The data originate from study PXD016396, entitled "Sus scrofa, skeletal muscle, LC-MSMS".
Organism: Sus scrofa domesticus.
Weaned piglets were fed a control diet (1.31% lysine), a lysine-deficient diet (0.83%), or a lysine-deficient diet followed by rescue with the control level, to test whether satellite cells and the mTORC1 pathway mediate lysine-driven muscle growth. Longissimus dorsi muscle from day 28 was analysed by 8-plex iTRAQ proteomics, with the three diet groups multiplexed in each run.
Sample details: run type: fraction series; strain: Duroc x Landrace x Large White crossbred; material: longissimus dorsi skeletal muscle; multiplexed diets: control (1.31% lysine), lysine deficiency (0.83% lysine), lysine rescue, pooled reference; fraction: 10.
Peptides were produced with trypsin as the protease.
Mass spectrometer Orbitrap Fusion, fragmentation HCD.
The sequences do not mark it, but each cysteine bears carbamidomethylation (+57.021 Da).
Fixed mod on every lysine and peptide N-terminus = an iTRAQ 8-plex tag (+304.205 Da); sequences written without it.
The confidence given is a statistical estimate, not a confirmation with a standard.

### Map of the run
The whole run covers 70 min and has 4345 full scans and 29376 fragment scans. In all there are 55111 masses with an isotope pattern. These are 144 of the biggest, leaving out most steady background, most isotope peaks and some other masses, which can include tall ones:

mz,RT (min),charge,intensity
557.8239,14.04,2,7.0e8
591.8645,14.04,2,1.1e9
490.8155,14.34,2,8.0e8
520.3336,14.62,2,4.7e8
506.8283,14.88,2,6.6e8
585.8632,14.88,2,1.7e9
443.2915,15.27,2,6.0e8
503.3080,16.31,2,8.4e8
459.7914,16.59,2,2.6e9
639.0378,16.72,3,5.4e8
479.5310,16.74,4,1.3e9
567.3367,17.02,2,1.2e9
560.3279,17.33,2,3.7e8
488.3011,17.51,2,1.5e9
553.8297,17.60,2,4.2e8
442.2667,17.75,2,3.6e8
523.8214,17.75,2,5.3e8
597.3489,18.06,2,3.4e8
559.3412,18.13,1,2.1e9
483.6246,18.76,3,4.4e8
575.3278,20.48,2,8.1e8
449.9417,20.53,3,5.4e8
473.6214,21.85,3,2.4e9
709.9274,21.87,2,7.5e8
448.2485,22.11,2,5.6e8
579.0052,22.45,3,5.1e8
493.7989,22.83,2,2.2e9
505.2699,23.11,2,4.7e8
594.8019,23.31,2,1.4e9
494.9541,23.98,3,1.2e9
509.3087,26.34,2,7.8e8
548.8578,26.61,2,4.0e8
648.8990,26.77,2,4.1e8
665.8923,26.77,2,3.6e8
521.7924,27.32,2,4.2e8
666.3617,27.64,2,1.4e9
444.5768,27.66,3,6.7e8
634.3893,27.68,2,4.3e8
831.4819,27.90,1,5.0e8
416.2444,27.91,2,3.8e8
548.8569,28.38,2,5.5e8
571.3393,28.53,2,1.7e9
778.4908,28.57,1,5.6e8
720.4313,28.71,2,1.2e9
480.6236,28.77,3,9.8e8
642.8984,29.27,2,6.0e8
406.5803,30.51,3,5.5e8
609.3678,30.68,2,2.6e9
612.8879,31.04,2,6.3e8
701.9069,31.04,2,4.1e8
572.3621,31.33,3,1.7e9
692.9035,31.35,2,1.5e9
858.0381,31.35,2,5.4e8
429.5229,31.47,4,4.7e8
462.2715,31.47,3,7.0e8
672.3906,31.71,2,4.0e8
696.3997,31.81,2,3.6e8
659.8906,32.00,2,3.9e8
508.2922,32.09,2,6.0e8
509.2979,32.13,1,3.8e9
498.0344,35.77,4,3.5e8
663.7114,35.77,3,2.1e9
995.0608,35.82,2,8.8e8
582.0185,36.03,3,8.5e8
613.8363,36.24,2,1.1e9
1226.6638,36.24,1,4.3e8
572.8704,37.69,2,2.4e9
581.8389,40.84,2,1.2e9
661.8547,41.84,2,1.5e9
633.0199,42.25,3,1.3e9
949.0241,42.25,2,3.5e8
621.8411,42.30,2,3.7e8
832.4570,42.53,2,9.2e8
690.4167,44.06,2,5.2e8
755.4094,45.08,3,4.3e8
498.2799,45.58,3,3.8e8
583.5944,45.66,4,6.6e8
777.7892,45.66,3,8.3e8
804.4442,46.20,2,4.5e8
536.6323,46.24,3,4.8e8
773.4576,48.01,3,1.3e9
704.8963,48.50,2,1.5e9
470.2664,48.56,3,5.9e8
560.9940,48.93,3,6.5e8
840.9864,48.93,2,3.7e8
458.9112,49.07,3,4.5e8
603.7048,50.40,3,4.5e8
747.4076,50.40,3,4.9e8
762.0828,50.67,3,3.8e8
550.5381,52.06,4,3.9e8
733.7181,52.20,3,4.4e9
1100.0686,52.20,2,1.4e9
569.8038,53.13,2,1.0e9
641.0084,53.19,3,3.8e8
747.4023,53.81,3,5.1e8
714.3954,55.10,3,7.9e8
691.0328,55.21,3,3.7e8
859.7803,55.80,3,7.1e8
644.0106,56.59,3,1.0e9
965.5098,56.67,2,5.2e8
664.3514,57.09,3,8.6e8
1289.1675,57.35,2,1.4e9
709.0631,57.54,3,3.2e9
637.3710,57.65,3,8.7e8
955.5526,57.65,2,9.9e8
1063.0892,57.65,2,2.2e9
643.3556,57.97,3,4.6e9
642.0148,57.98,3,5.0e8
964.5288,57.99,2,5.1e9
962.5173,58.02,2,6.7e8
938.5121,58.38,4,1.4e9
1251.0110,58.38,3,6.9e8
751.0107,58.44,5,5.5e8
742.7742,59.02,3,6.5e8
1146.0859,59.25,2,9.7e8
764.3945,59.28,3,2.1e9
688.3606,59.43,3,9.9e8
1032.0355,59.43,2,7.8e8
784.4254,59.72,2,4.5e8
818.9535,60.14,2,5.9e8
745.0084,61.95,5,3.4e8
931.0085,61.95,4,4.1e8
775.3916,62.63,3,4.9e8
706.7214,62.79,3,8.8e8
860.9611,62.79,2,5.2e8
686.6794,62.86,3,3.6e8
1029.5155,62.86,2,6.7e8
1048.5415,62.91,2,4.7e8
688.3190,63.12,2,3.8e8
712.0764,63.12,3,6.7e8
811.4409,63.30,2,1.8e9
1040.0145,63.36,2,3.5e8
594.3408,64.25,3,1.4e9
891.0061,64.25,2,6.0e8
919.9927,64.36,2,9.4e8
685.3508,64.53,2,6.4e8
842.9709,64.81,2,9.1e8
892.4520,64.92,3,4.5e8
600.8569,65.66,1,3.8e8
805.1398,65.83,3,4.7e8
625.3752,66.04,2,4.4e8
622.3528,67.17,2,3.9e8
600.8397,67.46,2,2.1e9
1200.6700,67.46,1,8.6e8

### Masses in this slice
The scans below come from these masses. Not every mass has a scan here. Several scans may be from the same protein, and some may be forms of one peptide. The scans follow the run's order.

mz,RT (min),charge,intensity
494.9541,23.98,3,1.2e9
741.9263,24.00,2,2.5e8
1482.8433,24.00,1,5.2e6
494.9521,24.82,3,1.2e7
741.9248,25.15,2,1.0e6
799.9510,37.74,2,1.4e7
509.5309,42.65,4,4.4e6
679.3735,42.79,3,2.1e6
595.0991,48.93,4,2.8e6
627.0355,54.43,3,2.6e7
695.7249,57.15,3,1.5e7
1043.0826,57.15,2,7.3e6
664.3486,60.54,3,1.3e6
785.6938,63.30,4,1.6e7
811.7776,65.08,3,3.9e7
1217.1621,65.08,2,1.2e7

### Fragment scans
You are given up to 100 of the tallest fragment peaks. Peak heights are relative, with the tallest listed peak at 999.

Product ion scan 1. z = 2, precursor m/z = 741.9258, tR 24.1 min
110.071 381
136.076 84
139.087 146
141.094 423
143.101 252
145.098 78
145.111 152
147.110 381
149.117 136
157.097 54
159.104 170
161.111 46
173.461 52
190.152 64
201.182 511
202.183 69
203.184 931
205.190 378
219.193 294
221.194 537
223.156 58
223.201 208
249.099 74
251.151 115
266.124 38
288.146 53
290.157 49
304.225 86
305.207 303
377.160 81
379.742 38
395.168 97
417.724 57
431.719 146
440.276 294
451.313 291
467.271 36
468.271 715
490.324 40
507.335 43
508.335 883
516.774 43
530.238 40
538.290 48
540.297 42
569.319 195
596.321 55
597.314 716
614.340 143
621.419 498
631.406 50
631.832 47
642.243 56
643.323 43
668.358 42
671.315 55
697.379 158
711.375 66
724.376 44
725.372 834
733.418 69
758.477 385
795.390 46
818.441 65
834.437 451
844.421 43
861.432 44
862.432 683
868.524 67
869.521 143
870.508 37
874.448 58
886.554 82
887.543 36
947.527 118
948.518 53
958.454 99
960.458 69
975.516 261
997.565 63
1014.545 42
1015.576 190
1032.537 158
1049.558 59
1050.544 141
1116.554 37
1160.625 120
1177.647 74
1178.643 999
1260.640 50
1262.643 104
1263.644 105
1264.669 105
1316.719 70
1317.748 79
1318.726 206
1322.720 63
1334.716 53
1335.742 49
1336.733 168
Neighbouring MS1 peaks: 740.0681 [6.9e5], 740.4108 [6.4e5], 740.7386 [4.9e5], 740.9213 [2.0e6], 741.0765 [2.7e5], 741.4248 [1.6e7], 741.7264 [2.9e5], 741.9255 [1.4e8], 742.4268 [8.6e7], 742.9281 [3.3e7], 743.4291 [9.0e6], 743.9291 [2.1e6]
Possible sequences:
1. YEQHLGK (confidence 98%)
Protein: Myosin-1 (MYH1, Q9TV61) (or a close relative)
Marked peaks: 451.31 [y1 +K]; 508.34 [y2 +G]; 621.42 [y3 +L]; 758.48 [y4 +H]; 379.74 [y4(2+)]; 1015.58 [y6 +EQ]; 468.27 [b1 +Y]; 597.31 [b2 +E]; 725.37 [b3 +Q]; 862.43 [b4 +H]; 431.72 [b4(2+)]; 975.52 [b5 +L]; 1032.54 [b6 +G]; 516.77 [b6(2+)]; 490.32 [y2-H2O]; 997.57 [y6-H2O]; 844.42 [b4-H2O]; 440.28 [a1]; 569.32 [a2]; 697.38 [a3]; 834.44 [a4]; 733.42 [parent-NH3(2+)]; 223.16 [int. HL-CO]; 251.15 [int. HL]; 266.12 [int. QH]; 395.17 [int. EQH]; 110.07 [imm H]; 136.08 [imm Y]

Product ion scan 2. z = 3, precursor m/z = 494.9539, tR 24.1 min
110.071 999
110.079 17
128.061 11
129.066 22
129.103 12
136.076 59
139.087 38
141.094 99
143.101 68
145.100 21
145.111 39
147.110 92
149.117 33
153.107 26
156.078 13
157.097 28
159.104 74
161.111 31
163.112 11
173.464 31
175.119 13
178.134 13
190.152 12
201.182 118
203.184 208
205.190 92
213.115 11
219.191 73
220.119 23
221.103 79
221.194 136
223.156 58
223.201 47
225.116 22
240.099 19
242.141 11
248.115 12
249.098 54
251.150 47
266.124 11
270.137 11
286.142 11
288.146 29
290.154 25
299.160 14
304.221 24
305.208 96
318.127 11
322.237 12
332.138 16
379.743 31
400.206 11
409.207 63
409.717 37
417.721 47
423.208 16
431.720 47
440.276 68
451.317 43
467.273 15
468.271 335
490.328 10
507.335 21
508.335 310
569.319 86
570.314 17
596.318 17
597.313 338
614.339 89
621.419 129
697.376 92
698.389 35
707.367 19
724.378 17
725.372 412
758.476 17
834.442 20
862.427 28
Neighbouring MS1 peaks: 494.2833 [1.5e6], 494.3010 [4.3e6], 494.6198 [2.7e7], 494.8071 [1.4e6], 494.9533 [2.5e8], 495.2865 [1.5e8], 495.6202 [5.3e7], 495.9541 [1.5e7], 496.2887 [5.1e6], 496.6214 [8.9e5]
The same neutral mass as scan 1, in a different charge state and at about the same time. The peaks in common include scan 1's b3, b4, b4(2+), y1, y2, y3, y4 and y4(2+).
Possible sequences:
1. YEQHLGK (confidence 99%)
Protein: Myosin-1 (MYH1, Q9TV61) (or a close relative)
Marked peaks: 451.32 [y1 +K]; 508.34 [y2 +G]; 621.42 [y3 +L]; 758.48 [y4 +H]; 379.74 [y4(2+)]; 468.27 [b1 +Y]; 597.31 [b2 +E]; 725.37 [b3 +Q]; 862.43 [b4 +H]; 431.72 [b4(2+)]; 490.33 [y2-H2O]; 707.37 [b3-H2O]; 423.21 [b4-NH3(2+)]; 440.28 [a1]; 569.32 [a2]; 697.38 [a3]; 223.16 [int. HL-CO]; 251.15 [int. HL]; 266.12 [int. QH]; 110.07 [imm H]; 136.08 [imm Y]; 305.21 [whole tag]

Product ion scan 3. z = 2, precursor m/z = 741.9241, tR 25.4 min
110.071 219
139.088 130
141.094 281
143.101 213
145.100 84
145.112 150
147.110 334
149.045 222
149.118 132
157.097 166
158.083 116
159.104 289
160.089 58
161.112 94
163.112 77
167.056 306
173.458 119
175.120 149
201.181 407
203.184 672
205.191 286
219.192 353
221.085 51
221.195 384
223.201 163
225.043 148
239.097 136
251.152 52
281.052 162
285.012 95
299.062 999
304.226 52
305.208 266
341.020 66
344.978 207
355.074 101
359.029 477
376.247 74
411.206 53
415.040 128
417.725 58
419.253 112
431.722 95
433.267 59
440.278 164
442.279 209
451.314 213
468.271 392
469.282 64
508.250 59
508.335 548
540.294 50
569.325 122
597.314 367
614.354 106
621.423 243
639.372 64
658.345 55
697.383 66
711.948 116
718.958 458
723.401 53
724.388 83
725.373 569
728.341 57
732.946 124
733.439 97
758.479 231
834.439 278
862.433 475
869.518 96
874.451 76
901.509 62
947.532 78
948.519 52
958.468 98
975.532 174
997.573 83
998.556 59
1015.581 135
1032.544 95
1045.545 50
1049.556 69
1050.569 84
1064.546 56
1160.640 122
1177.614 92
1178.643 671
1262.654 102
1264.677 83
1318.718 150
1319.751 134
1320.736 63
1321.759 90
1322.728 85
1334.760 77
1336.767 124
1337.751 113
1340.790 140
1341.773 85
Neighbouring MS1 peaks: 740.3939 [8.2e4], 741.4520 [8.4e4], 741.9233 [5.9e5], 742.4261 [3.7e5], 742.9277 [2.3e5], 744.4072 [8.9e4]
The same precursor as scan 1. Shared peaks include scan 1's b4(2+), b5, b6, y1, y2, y3, y4 and y6.
Possible sequences:
1. YEQHLGK (confidence 99%)
Protein: Myosin-1 (MYH1, Q9TV61) (or a close relative)
Marked peaks: 451.31 [y1 +K]; 508.34 [y2 +G]; 621.42 [y3 +L]; 758.48 [y4 +H]; 1015.58 [y6 +EQ]; 468.27 [b1 +Y]; 597.31 [b2 +E]; 725.37 [b3 +Q]; 862.43 [b4 +H]; 431.72 [b4(2+)]; 975.53 [b5 +L]; 1032.54 [b6 +G]; 869.52 [y5-NH3]; 997.57 [y6-H2O]; 998.56 [y6-NH3]; 440.28 [a1]; 569.33 [a2]; 697.38 [a3]; 834.44 [a4]; 508.25 [int. EQHL]; 110.07 [imm H]

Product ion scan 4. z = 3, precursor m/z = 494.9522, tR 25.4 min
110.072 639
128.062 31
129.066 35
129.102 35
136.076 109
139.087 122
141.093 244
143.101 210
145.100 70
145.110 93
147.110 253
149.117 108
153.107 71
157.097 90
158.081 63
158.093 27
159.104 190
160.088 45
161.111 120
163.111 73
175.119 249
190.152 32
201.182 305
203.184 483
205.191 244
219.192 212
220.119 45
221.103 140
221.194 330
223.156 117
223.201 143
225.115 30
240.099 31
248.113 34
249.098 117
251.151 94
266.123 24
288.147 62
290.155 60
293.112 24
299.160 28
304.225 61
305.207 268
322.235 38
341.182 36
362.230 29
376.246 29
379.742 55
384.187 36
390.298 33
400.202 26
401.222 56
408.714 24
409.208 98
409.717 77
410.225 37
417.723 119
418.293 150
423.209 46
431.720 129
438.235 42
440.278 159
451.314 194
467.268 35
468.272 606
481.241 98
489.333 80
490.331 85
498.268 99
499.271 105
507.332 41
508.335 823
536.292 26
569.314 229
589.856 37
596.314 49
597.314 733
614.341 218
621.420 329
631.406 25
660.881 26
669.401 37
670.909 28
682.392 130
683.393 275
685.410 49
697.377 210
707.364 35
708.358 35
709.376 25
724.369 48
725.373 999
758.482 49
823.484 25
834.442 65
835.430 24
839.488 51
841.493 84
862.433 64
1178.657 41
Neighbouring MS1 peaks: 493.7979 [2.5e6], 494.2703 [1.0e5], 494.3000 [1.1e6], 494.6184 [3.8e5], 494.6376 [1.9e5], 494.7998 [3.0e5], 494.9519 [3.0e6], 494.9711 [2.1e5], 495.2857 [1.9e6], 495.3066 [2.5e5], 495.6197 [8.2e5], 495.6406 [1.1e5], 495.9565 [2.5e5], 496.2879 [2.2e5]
Same neutral mass as scan 3, in a different charge state and at about the same time. The peaks in common include scan 3's b2, b3, b4, b4(2+), y1, y2, y3 and y4.
Possible sequences:
1. YEQHLGK (confidence 99%)
Protein: Myosin-1 (MYH1, Q9TV61) (or a close relative)
Marked peaks: 451.31 [y1 +K]; 508.34 [y2 +G]; 621.42 [y3 +L]; 758.48 [y4 +H]; 379.74 [y4(2+)]; 468.27 [b1 +Y]; 597.31 [b2 +E]; 725.37 [b3 +Q]; 862.43 [b4 +H]; 431.72 [b4(2+)]; 707.36 [b3-H2O]; 423.21 [b4-NH3(2+)]; 440.28 [a1]; 569.31 [a2]; 697.38 [a3]; 834.44 [a4]; 223.16 [int. HL-CO]; 251.15 [int. HL]; 266.12 [int. QH]; 110.07 [imm H]; 136.08 [imm Y]

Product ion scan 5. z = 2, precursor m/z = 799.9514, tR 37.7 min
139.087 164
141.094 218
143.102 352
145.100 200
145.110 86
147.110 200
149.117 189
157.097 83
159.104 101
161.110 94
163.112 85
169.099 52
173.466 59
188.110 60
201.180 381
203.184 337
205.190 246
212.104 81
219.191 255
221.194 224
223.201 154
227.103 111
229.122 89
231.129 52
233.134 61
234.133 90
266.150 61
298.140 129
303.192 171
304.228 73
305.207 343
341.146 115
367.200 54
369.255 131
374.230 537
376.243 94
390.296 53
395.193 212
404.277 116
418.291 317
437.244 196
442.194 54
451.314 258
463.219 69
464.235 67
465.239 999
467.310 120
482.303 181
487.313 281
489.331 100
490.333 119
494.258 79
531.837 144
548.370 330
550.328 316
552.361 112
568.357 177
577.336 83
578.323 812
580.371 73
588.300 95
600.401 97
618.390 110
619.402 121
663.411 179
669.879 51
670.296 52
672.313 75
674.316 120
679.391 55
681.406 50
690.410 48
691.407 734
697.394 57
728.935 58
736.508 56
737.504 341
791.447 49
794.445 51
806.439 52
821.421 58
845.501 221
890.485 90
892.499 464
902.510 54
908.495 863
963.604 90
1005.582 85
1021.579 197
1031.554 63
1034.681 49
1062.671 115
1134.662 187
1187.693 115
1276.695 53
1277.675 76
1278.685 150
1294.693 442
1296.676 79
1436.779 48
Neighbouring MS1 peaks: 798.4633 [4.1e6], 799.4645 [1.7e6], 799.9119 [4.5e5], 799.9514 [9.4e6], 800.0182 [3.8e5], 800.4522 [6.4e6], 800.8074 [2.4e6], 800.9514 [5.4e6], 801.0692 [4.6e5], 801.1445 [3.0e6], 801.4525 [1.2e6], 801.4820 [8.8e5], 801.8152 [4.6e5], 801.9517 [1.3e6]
Possible sequences: no confident match

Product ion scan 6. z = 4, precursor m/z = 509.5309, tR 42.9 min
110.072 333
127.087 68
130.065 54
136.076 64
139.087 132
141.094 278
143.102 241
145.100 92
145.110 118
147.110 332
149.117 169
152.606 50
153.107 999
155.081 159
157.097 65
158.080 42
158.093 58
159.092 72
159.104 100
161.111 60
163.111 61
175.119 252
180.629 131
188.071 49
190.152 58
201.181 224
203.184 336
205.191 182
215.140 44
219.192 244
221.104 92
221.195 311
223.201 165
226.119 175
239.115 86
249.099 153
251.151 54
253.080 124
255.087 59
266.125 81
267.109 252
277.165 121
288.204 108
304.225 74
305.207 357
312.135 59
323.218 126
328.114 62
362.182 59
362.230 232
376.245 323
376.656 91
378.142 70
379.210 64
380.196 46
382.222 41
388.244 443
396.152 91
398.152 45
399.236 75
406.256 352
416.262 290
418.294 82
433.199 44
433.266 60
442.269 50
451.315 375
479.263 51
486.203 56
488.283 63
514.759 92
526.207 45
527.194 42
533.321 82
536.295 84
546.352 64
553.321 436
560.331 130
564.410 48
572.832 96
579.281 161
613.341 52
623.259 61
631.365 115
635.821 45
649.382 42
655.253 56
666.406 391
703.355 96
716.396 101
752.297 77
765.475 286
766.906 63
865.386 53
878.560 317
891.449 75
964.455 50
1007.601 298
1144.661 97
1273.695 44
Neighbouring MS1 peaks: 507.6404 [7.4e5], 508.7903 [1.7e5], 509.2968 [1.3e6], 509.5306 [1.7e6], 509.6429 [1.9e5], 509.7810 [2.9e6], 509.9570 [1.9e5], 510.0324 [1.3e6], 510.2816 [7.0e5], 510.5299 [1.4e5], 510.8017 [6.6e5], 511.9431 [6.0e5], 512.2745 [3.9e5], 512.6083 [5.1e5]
Possible sequences:
1. TPGAMEHELVLHQLR (confidence 99%)
Protein: Myosin-1 (MYH1, Q9TV61) (or a close relative)
Marked peaks: 175.12 [y1 +R]; 288.20 [y2 +L]; 416.26 [y3 +Q]; 553.32 [y4 +H]; 277.17 [y4(2+)]; 666.41 [y5 +L]; 765.48 [y6 +V]; 878.56 [y7 +L]; 1007.60 [y8 +E]; 1144.66 [y9 +H]; 572.83 [y9(2+)]; 382.22 [y9(3+)]; 1273.70 [y10 +E]; 766.91 [y13(2+) +GAM]; 406.26 [b1 +T]; 560.33 [b3 +PG]; 631.37 [b4 +A]; 891.45 [b6 +ME]; 514.76 [b7(2+) +H]; 579.28 [b8(2+) +E]; 635.82 [b9(2+) +L]; 158.09 [y1-NH3]; 399.24 [y3-NH3]; 536.30 [y4-NH3]; 649.38 [y5-NH3]; 226.12 [int. PGA]; 362.18 [int. HEL-H2O]; 378.14 [int. EHE-H2O]; 379.21 [int. LHQ]; 380.20 [int. HEL]; 396.15 [int. EHE]; 398.15 [int. MEH]; 479.26 [int. HELV]; 486.20 [int. PGAME]; 527.19 [int. MEHE]; 623.26 [int. PGAMEH]; 110.07 [imm H]

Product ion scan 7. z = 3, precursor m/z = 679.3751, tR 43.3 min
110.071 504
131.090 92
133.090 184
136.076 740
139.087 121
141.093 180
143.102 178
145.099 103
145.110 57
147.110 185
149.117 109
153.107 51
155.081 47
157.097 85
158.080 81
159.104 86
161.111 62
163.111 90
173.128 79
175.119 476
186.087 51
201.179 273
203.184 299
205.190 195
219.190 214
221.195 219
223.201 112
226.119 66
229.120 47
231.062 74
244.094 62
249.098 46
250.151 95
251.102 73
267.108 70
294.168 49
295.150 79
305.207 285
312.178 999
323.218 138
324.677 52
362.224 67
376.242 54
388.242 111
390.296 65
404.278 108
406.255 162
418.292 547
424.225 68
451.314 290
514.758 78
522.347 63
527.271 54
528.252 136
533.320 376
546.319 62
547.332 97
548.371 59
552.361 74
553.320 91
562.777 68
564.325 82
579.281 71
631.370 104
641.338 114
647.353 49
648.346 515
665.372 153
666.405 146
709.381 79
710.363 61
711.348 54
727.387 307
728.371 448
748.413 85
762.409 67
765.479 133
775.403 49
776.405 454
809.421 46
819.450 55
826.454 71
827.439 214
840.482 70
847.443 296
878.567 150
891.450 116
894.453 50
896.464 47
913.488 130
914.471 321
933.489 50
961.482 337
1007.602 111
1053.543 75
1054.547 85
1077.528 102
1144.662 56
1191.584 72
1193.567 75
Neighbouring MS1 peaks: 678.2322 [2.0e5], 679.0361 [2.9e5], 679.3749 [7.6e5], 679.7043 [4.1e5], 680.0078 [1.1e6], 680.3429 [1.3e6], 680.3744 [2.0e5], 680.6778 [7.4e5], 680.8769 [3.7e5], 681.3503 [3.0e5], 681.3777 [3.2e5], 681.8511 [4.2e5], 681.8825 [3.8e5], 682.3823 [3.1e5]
Possible sequences:
1. TPGAMEHELVLHQLR via the M+1 peak (confidence 99%)
Protein: Myosin-1 (MYH1, Q9TV61) (or a close relative)
Marked peaks: 175.12 [y1 +R]; 553.32 [y4 +HQL]; 666.41 [y5 +L]; 765.48 [y6 +V]; 878.57 [y7 +L]; 1007.60 [y8 +E]; 1144.66 [y9 +H]; 406.26 [b1 +T]; 631.37 [b4 +PGA]; 762.41 [b5 +M]; 891.45 [b6 +E]; 514.76 [b7(2+) +H]; 579.28 [b8(2+) +E]; 564.33 [y9-NH3(2+)]; 110.07 [imm H]

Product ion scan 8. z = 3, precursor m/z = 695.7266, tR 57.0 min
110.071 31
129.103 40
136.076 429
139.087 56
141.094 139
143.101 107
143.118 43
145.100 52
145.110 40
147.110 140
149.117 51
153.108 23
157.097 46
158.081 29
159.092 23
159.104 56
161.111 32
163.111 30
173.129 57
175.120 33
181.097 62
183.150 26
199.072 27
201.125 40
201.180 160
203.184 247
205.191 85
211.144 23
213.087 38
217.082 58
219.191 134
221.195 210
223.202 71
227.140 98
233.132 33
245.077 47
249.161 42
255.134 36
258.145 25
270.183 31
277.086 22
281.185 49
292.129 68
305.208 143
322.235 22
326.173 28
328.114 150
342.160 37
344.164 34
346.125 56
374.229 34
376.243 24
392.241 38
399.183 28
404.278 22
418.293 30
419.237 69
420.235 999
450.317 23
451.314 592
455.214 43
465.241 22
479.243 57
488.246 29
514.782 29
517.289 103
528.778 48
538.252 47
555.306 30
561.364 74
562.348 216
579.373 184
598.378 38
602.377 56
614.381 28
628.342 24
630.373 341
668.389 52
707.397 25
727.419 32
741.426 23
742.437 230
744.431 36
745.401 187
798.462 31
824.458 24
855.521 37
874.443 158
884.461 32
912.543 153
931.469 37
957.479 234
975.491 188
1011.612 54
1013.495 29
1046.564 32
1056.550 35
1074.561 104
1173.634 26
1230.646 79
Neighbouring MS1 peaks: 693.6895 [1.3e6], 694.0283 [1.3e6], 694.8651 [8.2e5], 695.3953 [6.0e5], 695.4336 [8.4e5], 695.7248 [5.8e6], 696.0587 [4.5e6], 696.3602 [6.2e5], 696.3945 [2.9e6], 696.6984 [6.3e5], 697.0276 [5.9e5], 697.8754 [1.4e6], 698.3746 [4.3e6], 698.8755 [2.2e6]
Possible sequences:
1. DPLN[Deamidated]ETVVGLYQK (confidence 99%)
Protein: Myosin-1 (MYH1, Q9TV61) (or a close relative)
Marked peaks: 451.31 [y1 +K]; 579.37 [y2 +Q]; 742.44 [y3 +Y]; 855.52 [y4 +L]; 912.54 [y5 +G]; 1011.61 [y6 +V]; 420.24 [b1 +D]; 517.29 [b2 +P]; 630.37 [b3 +L]; 745.40 [b4 +N[Deamidated]]; 874.44 [b5 +E]; 975.49 [b6 +T]; 1074.56 [b7 +V]; 1173.63 [b8 +V]; 1230.65 [b9 +G]; 561.36 [y2-H2O]; 562.35 [y2-NH3]; 824.46 [y12-H2O(2+)]; 957.48 [b6-H2O]; 1056.55 [b7-H2O]; 392.24 [a1]; 602.38 [a3]; 1046.56 [a7]; 129.10 [int. VG-CO]; 157.10 [int. VG]; 173.13 [int. TV-CO]; 183.15 [int. PL-CO]; 201.13 [int. TV]; 211.14 [int. PL]; 217.08 [int. N[Deamidated]E-CO]; 245.08 [int. N[Deamidated]E]; 270.18 [int. VGL]; 292.13 [int. YQ]; 328.11 [int. N[Deamidated]ET-H2O]; 346.13 [int. N[Deamidated]ET]; 455.21 [int. PLN[Deamidated]E]; 136.08 [imm Y]

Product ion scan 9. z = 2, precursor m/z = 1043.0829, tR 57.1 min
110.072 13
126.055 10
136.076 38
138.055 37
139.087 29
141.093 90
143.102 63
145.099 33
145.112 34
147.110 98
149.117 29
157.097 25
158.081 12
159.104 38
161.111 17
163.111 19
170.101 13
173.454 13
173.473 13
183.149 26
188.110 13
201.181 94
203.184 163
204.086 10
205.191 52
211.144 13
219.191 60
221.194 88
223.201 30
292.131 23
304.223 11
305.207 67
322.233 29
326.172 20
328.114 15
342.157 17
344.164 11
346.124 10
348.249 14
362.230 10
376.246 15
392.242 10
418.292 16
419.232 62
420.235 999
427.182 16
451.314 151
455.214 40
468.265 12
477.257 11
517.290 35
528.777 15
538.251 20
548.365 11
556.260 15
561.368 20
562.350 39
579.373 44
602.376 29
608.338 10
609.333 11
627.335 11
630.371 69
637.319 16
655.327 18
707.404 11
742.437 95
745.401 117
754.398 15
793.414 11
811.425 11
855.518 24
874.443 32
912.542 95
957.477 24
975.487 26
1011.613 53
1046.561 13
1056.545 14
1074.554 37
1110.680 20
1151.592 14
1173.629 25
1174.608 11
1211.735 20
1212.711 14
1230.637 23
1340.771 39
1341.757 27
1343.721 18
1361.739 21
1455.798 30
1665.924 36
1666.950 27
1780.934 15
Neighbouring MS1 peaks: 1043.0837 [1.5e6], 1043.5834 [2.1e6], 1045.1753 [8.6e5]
Same neutral mass as scan 8, at another charge and at about the same time. Recurring here: scan 8's b8, b9, y1, y2, y3, y4, y5 and y6.
Possible sequences:
1. DPLN[Deamidated]ETVVGLYQK (confidence 99%)
Protein: Myosin-1 (MYH1, Q9TV61) (or a close relative)
Marked peaks: 451.31 [y1 +K]; 579.37 [y2 +Q]; 742.44 [y3 +Y]; 855.52 [y4 +L]; 912.54 [y5 +G]; 1011.61 [y6 +V]; 1110.68 [y7 +V]; 1211.74 [y8 +T]; 1340.77 [y9 +E]; 1455.80 [y10 +N[Deamidated]]; 1665.92 [y12 +PL]; 420.24 [b1 +D]; 517.29 [b2 +P]; 630.37 [b3 +L]; 745.40 [b4 +N[Deamidated]]; 874.44 [b5 +E]; 975.49 [b6 +T]; 1074.55 [b7 +V]; 1173.63 [b8 +V]; 1230.64 [b9 +G]; 1343.72 [b10 +L]; 561.37 [y2-H2O]; 562.35 [y2-NH3]; 957.48 [b6-H2O]; 1056.55 [b7-H2O]; 392.24 [a1]; 602.38 [a3]; 1046.56 [a7]; 157.10 [int. VG]; 183.15 [int. PL-CO]; 211.14 [int. PL]; 326.17 [int. PLN[Deamidated]]; 328.11 [int. N[Deamidated]ET-H2O]; 346.12 [int. N[Deamidated]ET]; 455.21 [int. PLN[Deamidated]E]; 556.26 [int. PLN[Deamidated]ET]; 655.33 [int. PLN[Deamidated]ETV]; 136.08 [imm Y]

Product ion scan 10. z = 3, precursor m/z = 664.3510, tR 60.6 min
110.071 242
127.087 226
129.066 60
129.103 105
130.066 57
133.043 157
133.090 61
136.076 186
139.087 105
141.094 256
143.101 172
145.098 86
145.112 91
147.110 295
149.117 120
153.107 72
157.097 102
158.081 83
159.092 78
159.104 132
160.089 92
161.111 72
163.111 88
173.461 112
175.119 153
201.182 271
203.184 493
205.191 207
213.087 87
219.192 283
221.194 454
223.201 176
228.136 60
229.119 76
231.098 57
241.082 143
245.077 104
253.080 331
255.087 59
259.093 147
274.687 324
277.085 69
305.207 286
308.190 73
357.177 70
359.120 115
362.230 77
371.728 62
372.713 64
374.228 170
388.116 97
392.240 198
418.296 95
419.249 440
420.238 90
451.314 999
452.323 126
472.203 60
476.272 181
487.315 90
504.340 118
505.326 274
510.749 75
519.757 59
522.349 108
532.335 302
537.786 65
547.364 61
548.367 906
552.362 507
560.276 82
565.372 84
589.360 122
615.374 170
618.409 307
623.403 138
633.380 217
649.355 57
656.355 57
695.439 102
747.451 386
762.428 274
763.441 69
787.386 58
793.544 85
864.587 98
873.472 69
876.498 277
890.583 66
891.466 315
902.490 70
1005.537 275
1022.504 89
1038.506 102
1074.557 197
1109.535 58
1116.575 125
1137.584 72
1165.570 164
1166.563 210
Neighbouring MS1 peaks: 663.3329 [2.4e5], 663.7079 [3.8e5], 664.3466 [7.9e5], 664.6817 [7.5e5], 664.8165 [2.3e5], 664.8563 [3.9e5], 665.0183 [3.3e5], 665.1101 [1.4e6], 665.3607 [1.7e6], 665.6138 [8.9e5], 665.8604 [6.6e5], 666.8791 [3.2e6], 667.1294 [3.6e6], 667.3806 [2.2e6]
Possible sequences:
1. SILEEECMFPK (confidence 99%)
Protein: Myosin-1 (MYH1, Q9TV61) (or a close relative)
Marked peaks: 451.31 [y1 +K]; 548.37 [y2 +P]; 274.69 [y2(2+)]; 695.44 [y3 +F]; 392.24 [b1 +S]; 505.33 [b2 +I]; 618.41 [b3 +L]; 747.45 [b4 +E]; 876.50 [b5 +E]; 1005.54 [b6 +E]; 1165.57 [b7 +C]; 487.32 [b2-H2O]; 133.04 [imm C(cam)]

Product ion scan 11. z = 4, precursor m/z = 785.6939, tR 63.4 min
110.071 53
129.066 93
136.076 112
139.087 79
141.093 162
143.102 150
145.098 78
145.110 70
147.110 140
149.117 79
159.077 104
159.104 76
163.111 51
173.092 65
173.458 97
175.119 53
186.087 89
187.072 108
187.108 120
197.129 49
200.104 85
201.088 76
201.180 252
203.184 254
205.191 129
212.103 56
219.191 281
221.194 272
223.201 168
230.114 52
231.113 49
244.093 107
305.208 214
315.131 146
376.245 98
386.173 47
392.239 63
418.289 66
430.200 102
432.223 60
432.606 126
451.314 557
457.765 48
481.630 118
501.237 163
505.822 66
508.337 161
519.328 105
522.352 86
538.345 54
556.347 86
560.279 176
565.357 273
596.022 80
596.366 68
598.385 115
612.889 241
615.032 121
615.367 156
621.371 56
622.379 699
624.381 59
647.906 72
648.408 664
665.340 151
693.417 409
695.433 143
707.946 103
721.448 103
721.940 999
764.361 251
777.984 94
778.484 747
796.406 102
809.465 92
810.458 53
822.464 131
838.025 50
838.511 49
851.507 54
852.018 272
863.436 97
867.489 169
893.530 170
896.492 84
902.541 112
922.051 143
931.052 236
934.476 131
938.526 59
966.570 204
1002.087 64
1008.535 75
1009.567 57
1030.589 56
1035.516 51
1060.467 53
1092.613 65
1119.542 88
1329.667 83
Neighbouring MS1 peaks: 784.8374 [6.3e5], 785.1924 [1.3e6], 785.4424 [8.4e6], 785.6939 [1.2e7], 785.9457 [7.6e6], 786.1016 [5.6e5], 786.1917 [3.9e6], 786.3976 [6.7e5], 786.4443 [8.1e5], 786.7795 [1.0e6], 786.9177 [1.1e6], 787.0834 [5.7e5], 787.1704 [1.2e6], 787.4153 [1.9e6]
Possible sequences:
1. SSVKTLAFLFTGAAGADAEAGGGK via the M+1 peak (confidence 99%)
Protein: Myosin-1 (MYH1, Q9TV61)
Marked peaks: 451.31 [y1 +K]; 508.34 [y2 +G]; 565.36 [y3 +G]; 622.38 [y4 +G]; 693.42 [y5 +A]; 822.46 [y6 +E]; 392.24 [b1 +S]; 505.82 [b4(2+) +SVK]; 556.35 [b5(2+) +T]; 612.89 [b6(2+) +L]; 648.41 [b7(2+) +A]; 721.94 [b8(2+) +F]; 778.48 [b9(2+) +L]; 852.02 [b10(2+) +F]; 902.54 [b11(2+) +T]; 931.05 [b12(2+) +G]; 966.57 [b13(2+) +A]; 1002.09 [b14(2+) +A]; 1030.59 [b15(2+) +G]; 1119.54 [y10-NH3]; 560.28 [y10-NH3(2+)]; 893.53 [b11-H2O(2+)]; 922.05 [b12-H2O(2+)]; 129.07 [int. GA]; 159.08 [int. TG]; 173.09 [int. AE-CO]; 186.09 [int. AGG]; 187.07 [int. AD]; 187.11 [int. SV]; 200.10 [int. GAA]; 201.09 [int. AE]; 212.10 [int. TGA-H2O]; 230.11 [int. TGA]; 244.09 [int. GAD]; 315.13 [int. AGAD]

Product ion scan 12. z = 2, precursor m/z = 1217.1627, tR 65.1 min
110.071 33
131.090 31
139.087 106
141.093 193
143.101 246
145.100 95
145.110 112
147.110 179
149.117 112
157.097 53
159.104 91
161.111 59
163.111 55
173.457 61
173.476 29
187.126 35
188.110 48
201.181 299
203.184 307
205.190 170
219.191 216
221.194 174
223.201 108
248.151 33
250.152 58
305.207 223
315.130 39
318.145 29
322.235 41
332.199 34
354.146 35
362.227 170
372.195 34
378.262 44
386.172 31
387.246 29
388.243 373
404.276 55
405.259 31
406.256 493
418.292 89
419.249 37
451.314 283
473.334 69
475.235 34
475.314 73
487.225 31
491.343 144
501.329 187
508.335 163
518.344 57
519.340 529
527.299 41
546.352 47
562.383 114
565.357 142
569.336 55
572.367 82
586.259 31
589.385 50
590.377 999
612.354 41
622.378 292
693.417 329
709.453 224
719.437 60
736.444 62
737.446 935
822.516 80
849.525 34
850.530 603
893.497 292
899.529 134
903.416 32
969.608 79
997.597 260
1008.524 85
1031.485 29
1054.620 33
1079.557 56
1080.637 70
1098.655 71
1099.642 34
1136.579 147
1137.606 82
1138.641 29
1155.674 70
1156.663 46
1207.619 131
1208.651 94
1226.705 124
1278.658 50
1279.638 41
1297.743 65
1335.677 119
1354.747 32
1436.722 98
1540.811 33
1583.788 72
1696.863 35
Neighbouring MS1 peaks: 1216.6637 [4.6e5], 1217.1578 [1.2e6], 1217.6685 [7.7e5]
Possible sequences:
1. TLAFLFTGAAGADAEAGGGK (confidence 99%)
Protein: Myosin-1 (MYH1, Q9TV61)
Marked peaks: 451.31 [y1 +K]; 508.34 [y2 +G]; 565.36 [y3 +G]; 622.38 [y4 +G]; 693.42 [y5 +A]; 893.50 [y7 +AE]; 1008.52 [y8 +D]; 1079.56 [y9 +A]; 1136.58 [y10 +G]; 1207.62 [y11 +A]; 1278.66 [y12 +A]; 1335.68 [y13 +G]; 1436.72 [y14 +T]; 1583.79 [y15 +F]; 1696.86 [y16 +L]; 406.26 [b1 +T]; 519.34 [b2 +L]; 590.38 [b3 +A]; 737.45 [b4 +F]; 850.53 [b5 +L]; 997.60 [b6 +F]; 1098.66 [b7 +T]; 1155.67 [b8 +G]; 1226.71 [b9 +A]; 1297.74 [b10 +A]; 1354.75 [b11 +G]; 1540.81 [b13 +AD]; 501.33 [b2-H2O]; 572.37 [b3-H2O]; 719.44 [b4-H2O]; 1080.64 [b7-H2O]; 378.26 [a1]; 491.34 [a2]; 562.38 [a3]; 709.45 [a4]; 969.61 [a6]; 1208.65 [parent-NH3(2+)]; 315.13 [int. AGAD]

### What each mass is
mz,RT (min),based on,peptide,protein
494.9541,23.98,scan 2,YEQHLGK,MYH1 (or a close relative)
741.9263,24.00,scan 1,YEQHLGK,MYH1 (or a close relative)
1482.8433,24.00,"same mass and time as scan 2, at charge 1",YEQHLGK,MYH1 (or a close relative)
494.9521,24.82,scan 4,YEQHLGK,MYH1 (or a close relative)
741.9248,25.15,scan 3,YEQHLGK,MYH1 (or a close relative)
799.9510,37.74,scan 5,unlabelled,-
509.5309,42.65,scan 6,TPGAMEHELVLHQLR,MYH1 (or a close relative)
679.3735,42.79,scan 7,TPGAMEHELVLHQLR via the M+1 peak,MYH1 (or a close relative)
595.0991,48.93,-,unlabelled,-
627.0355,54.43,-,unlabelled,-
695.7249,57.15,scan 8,DPLN[Deamidated]ETVVGLYQK,MYH1 (or a close relative)
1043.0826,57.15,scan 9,DPLN[Deamidated]ETVVGLYQK,MYH1 (or a close relative)
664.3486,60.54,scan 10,SILEEECMFPK,MYH1 (or a close relative)
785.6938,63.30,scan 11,SSVKTLAFLFTGAAGADAEAGGGK via the M+1 peak,MYH1
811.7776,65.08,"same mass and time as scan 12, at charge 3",TLAFLFTGAAGADAEAGGGK,MYH1
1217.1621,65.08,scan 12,TLAFLFTGAAGADAEAGGGK,MYH1

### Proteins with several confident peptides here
- Scans 1, 2, 3, 4, 6, 7, 8, 9, 10, 11 and 12: 6 peptides of Myosin-1 (MYH1, Q9TV61). These scans cover residues 535-545, 556-562, 602-638 and 684-698 of its 1939 residues. 4 of the peptides could also come from a close relative.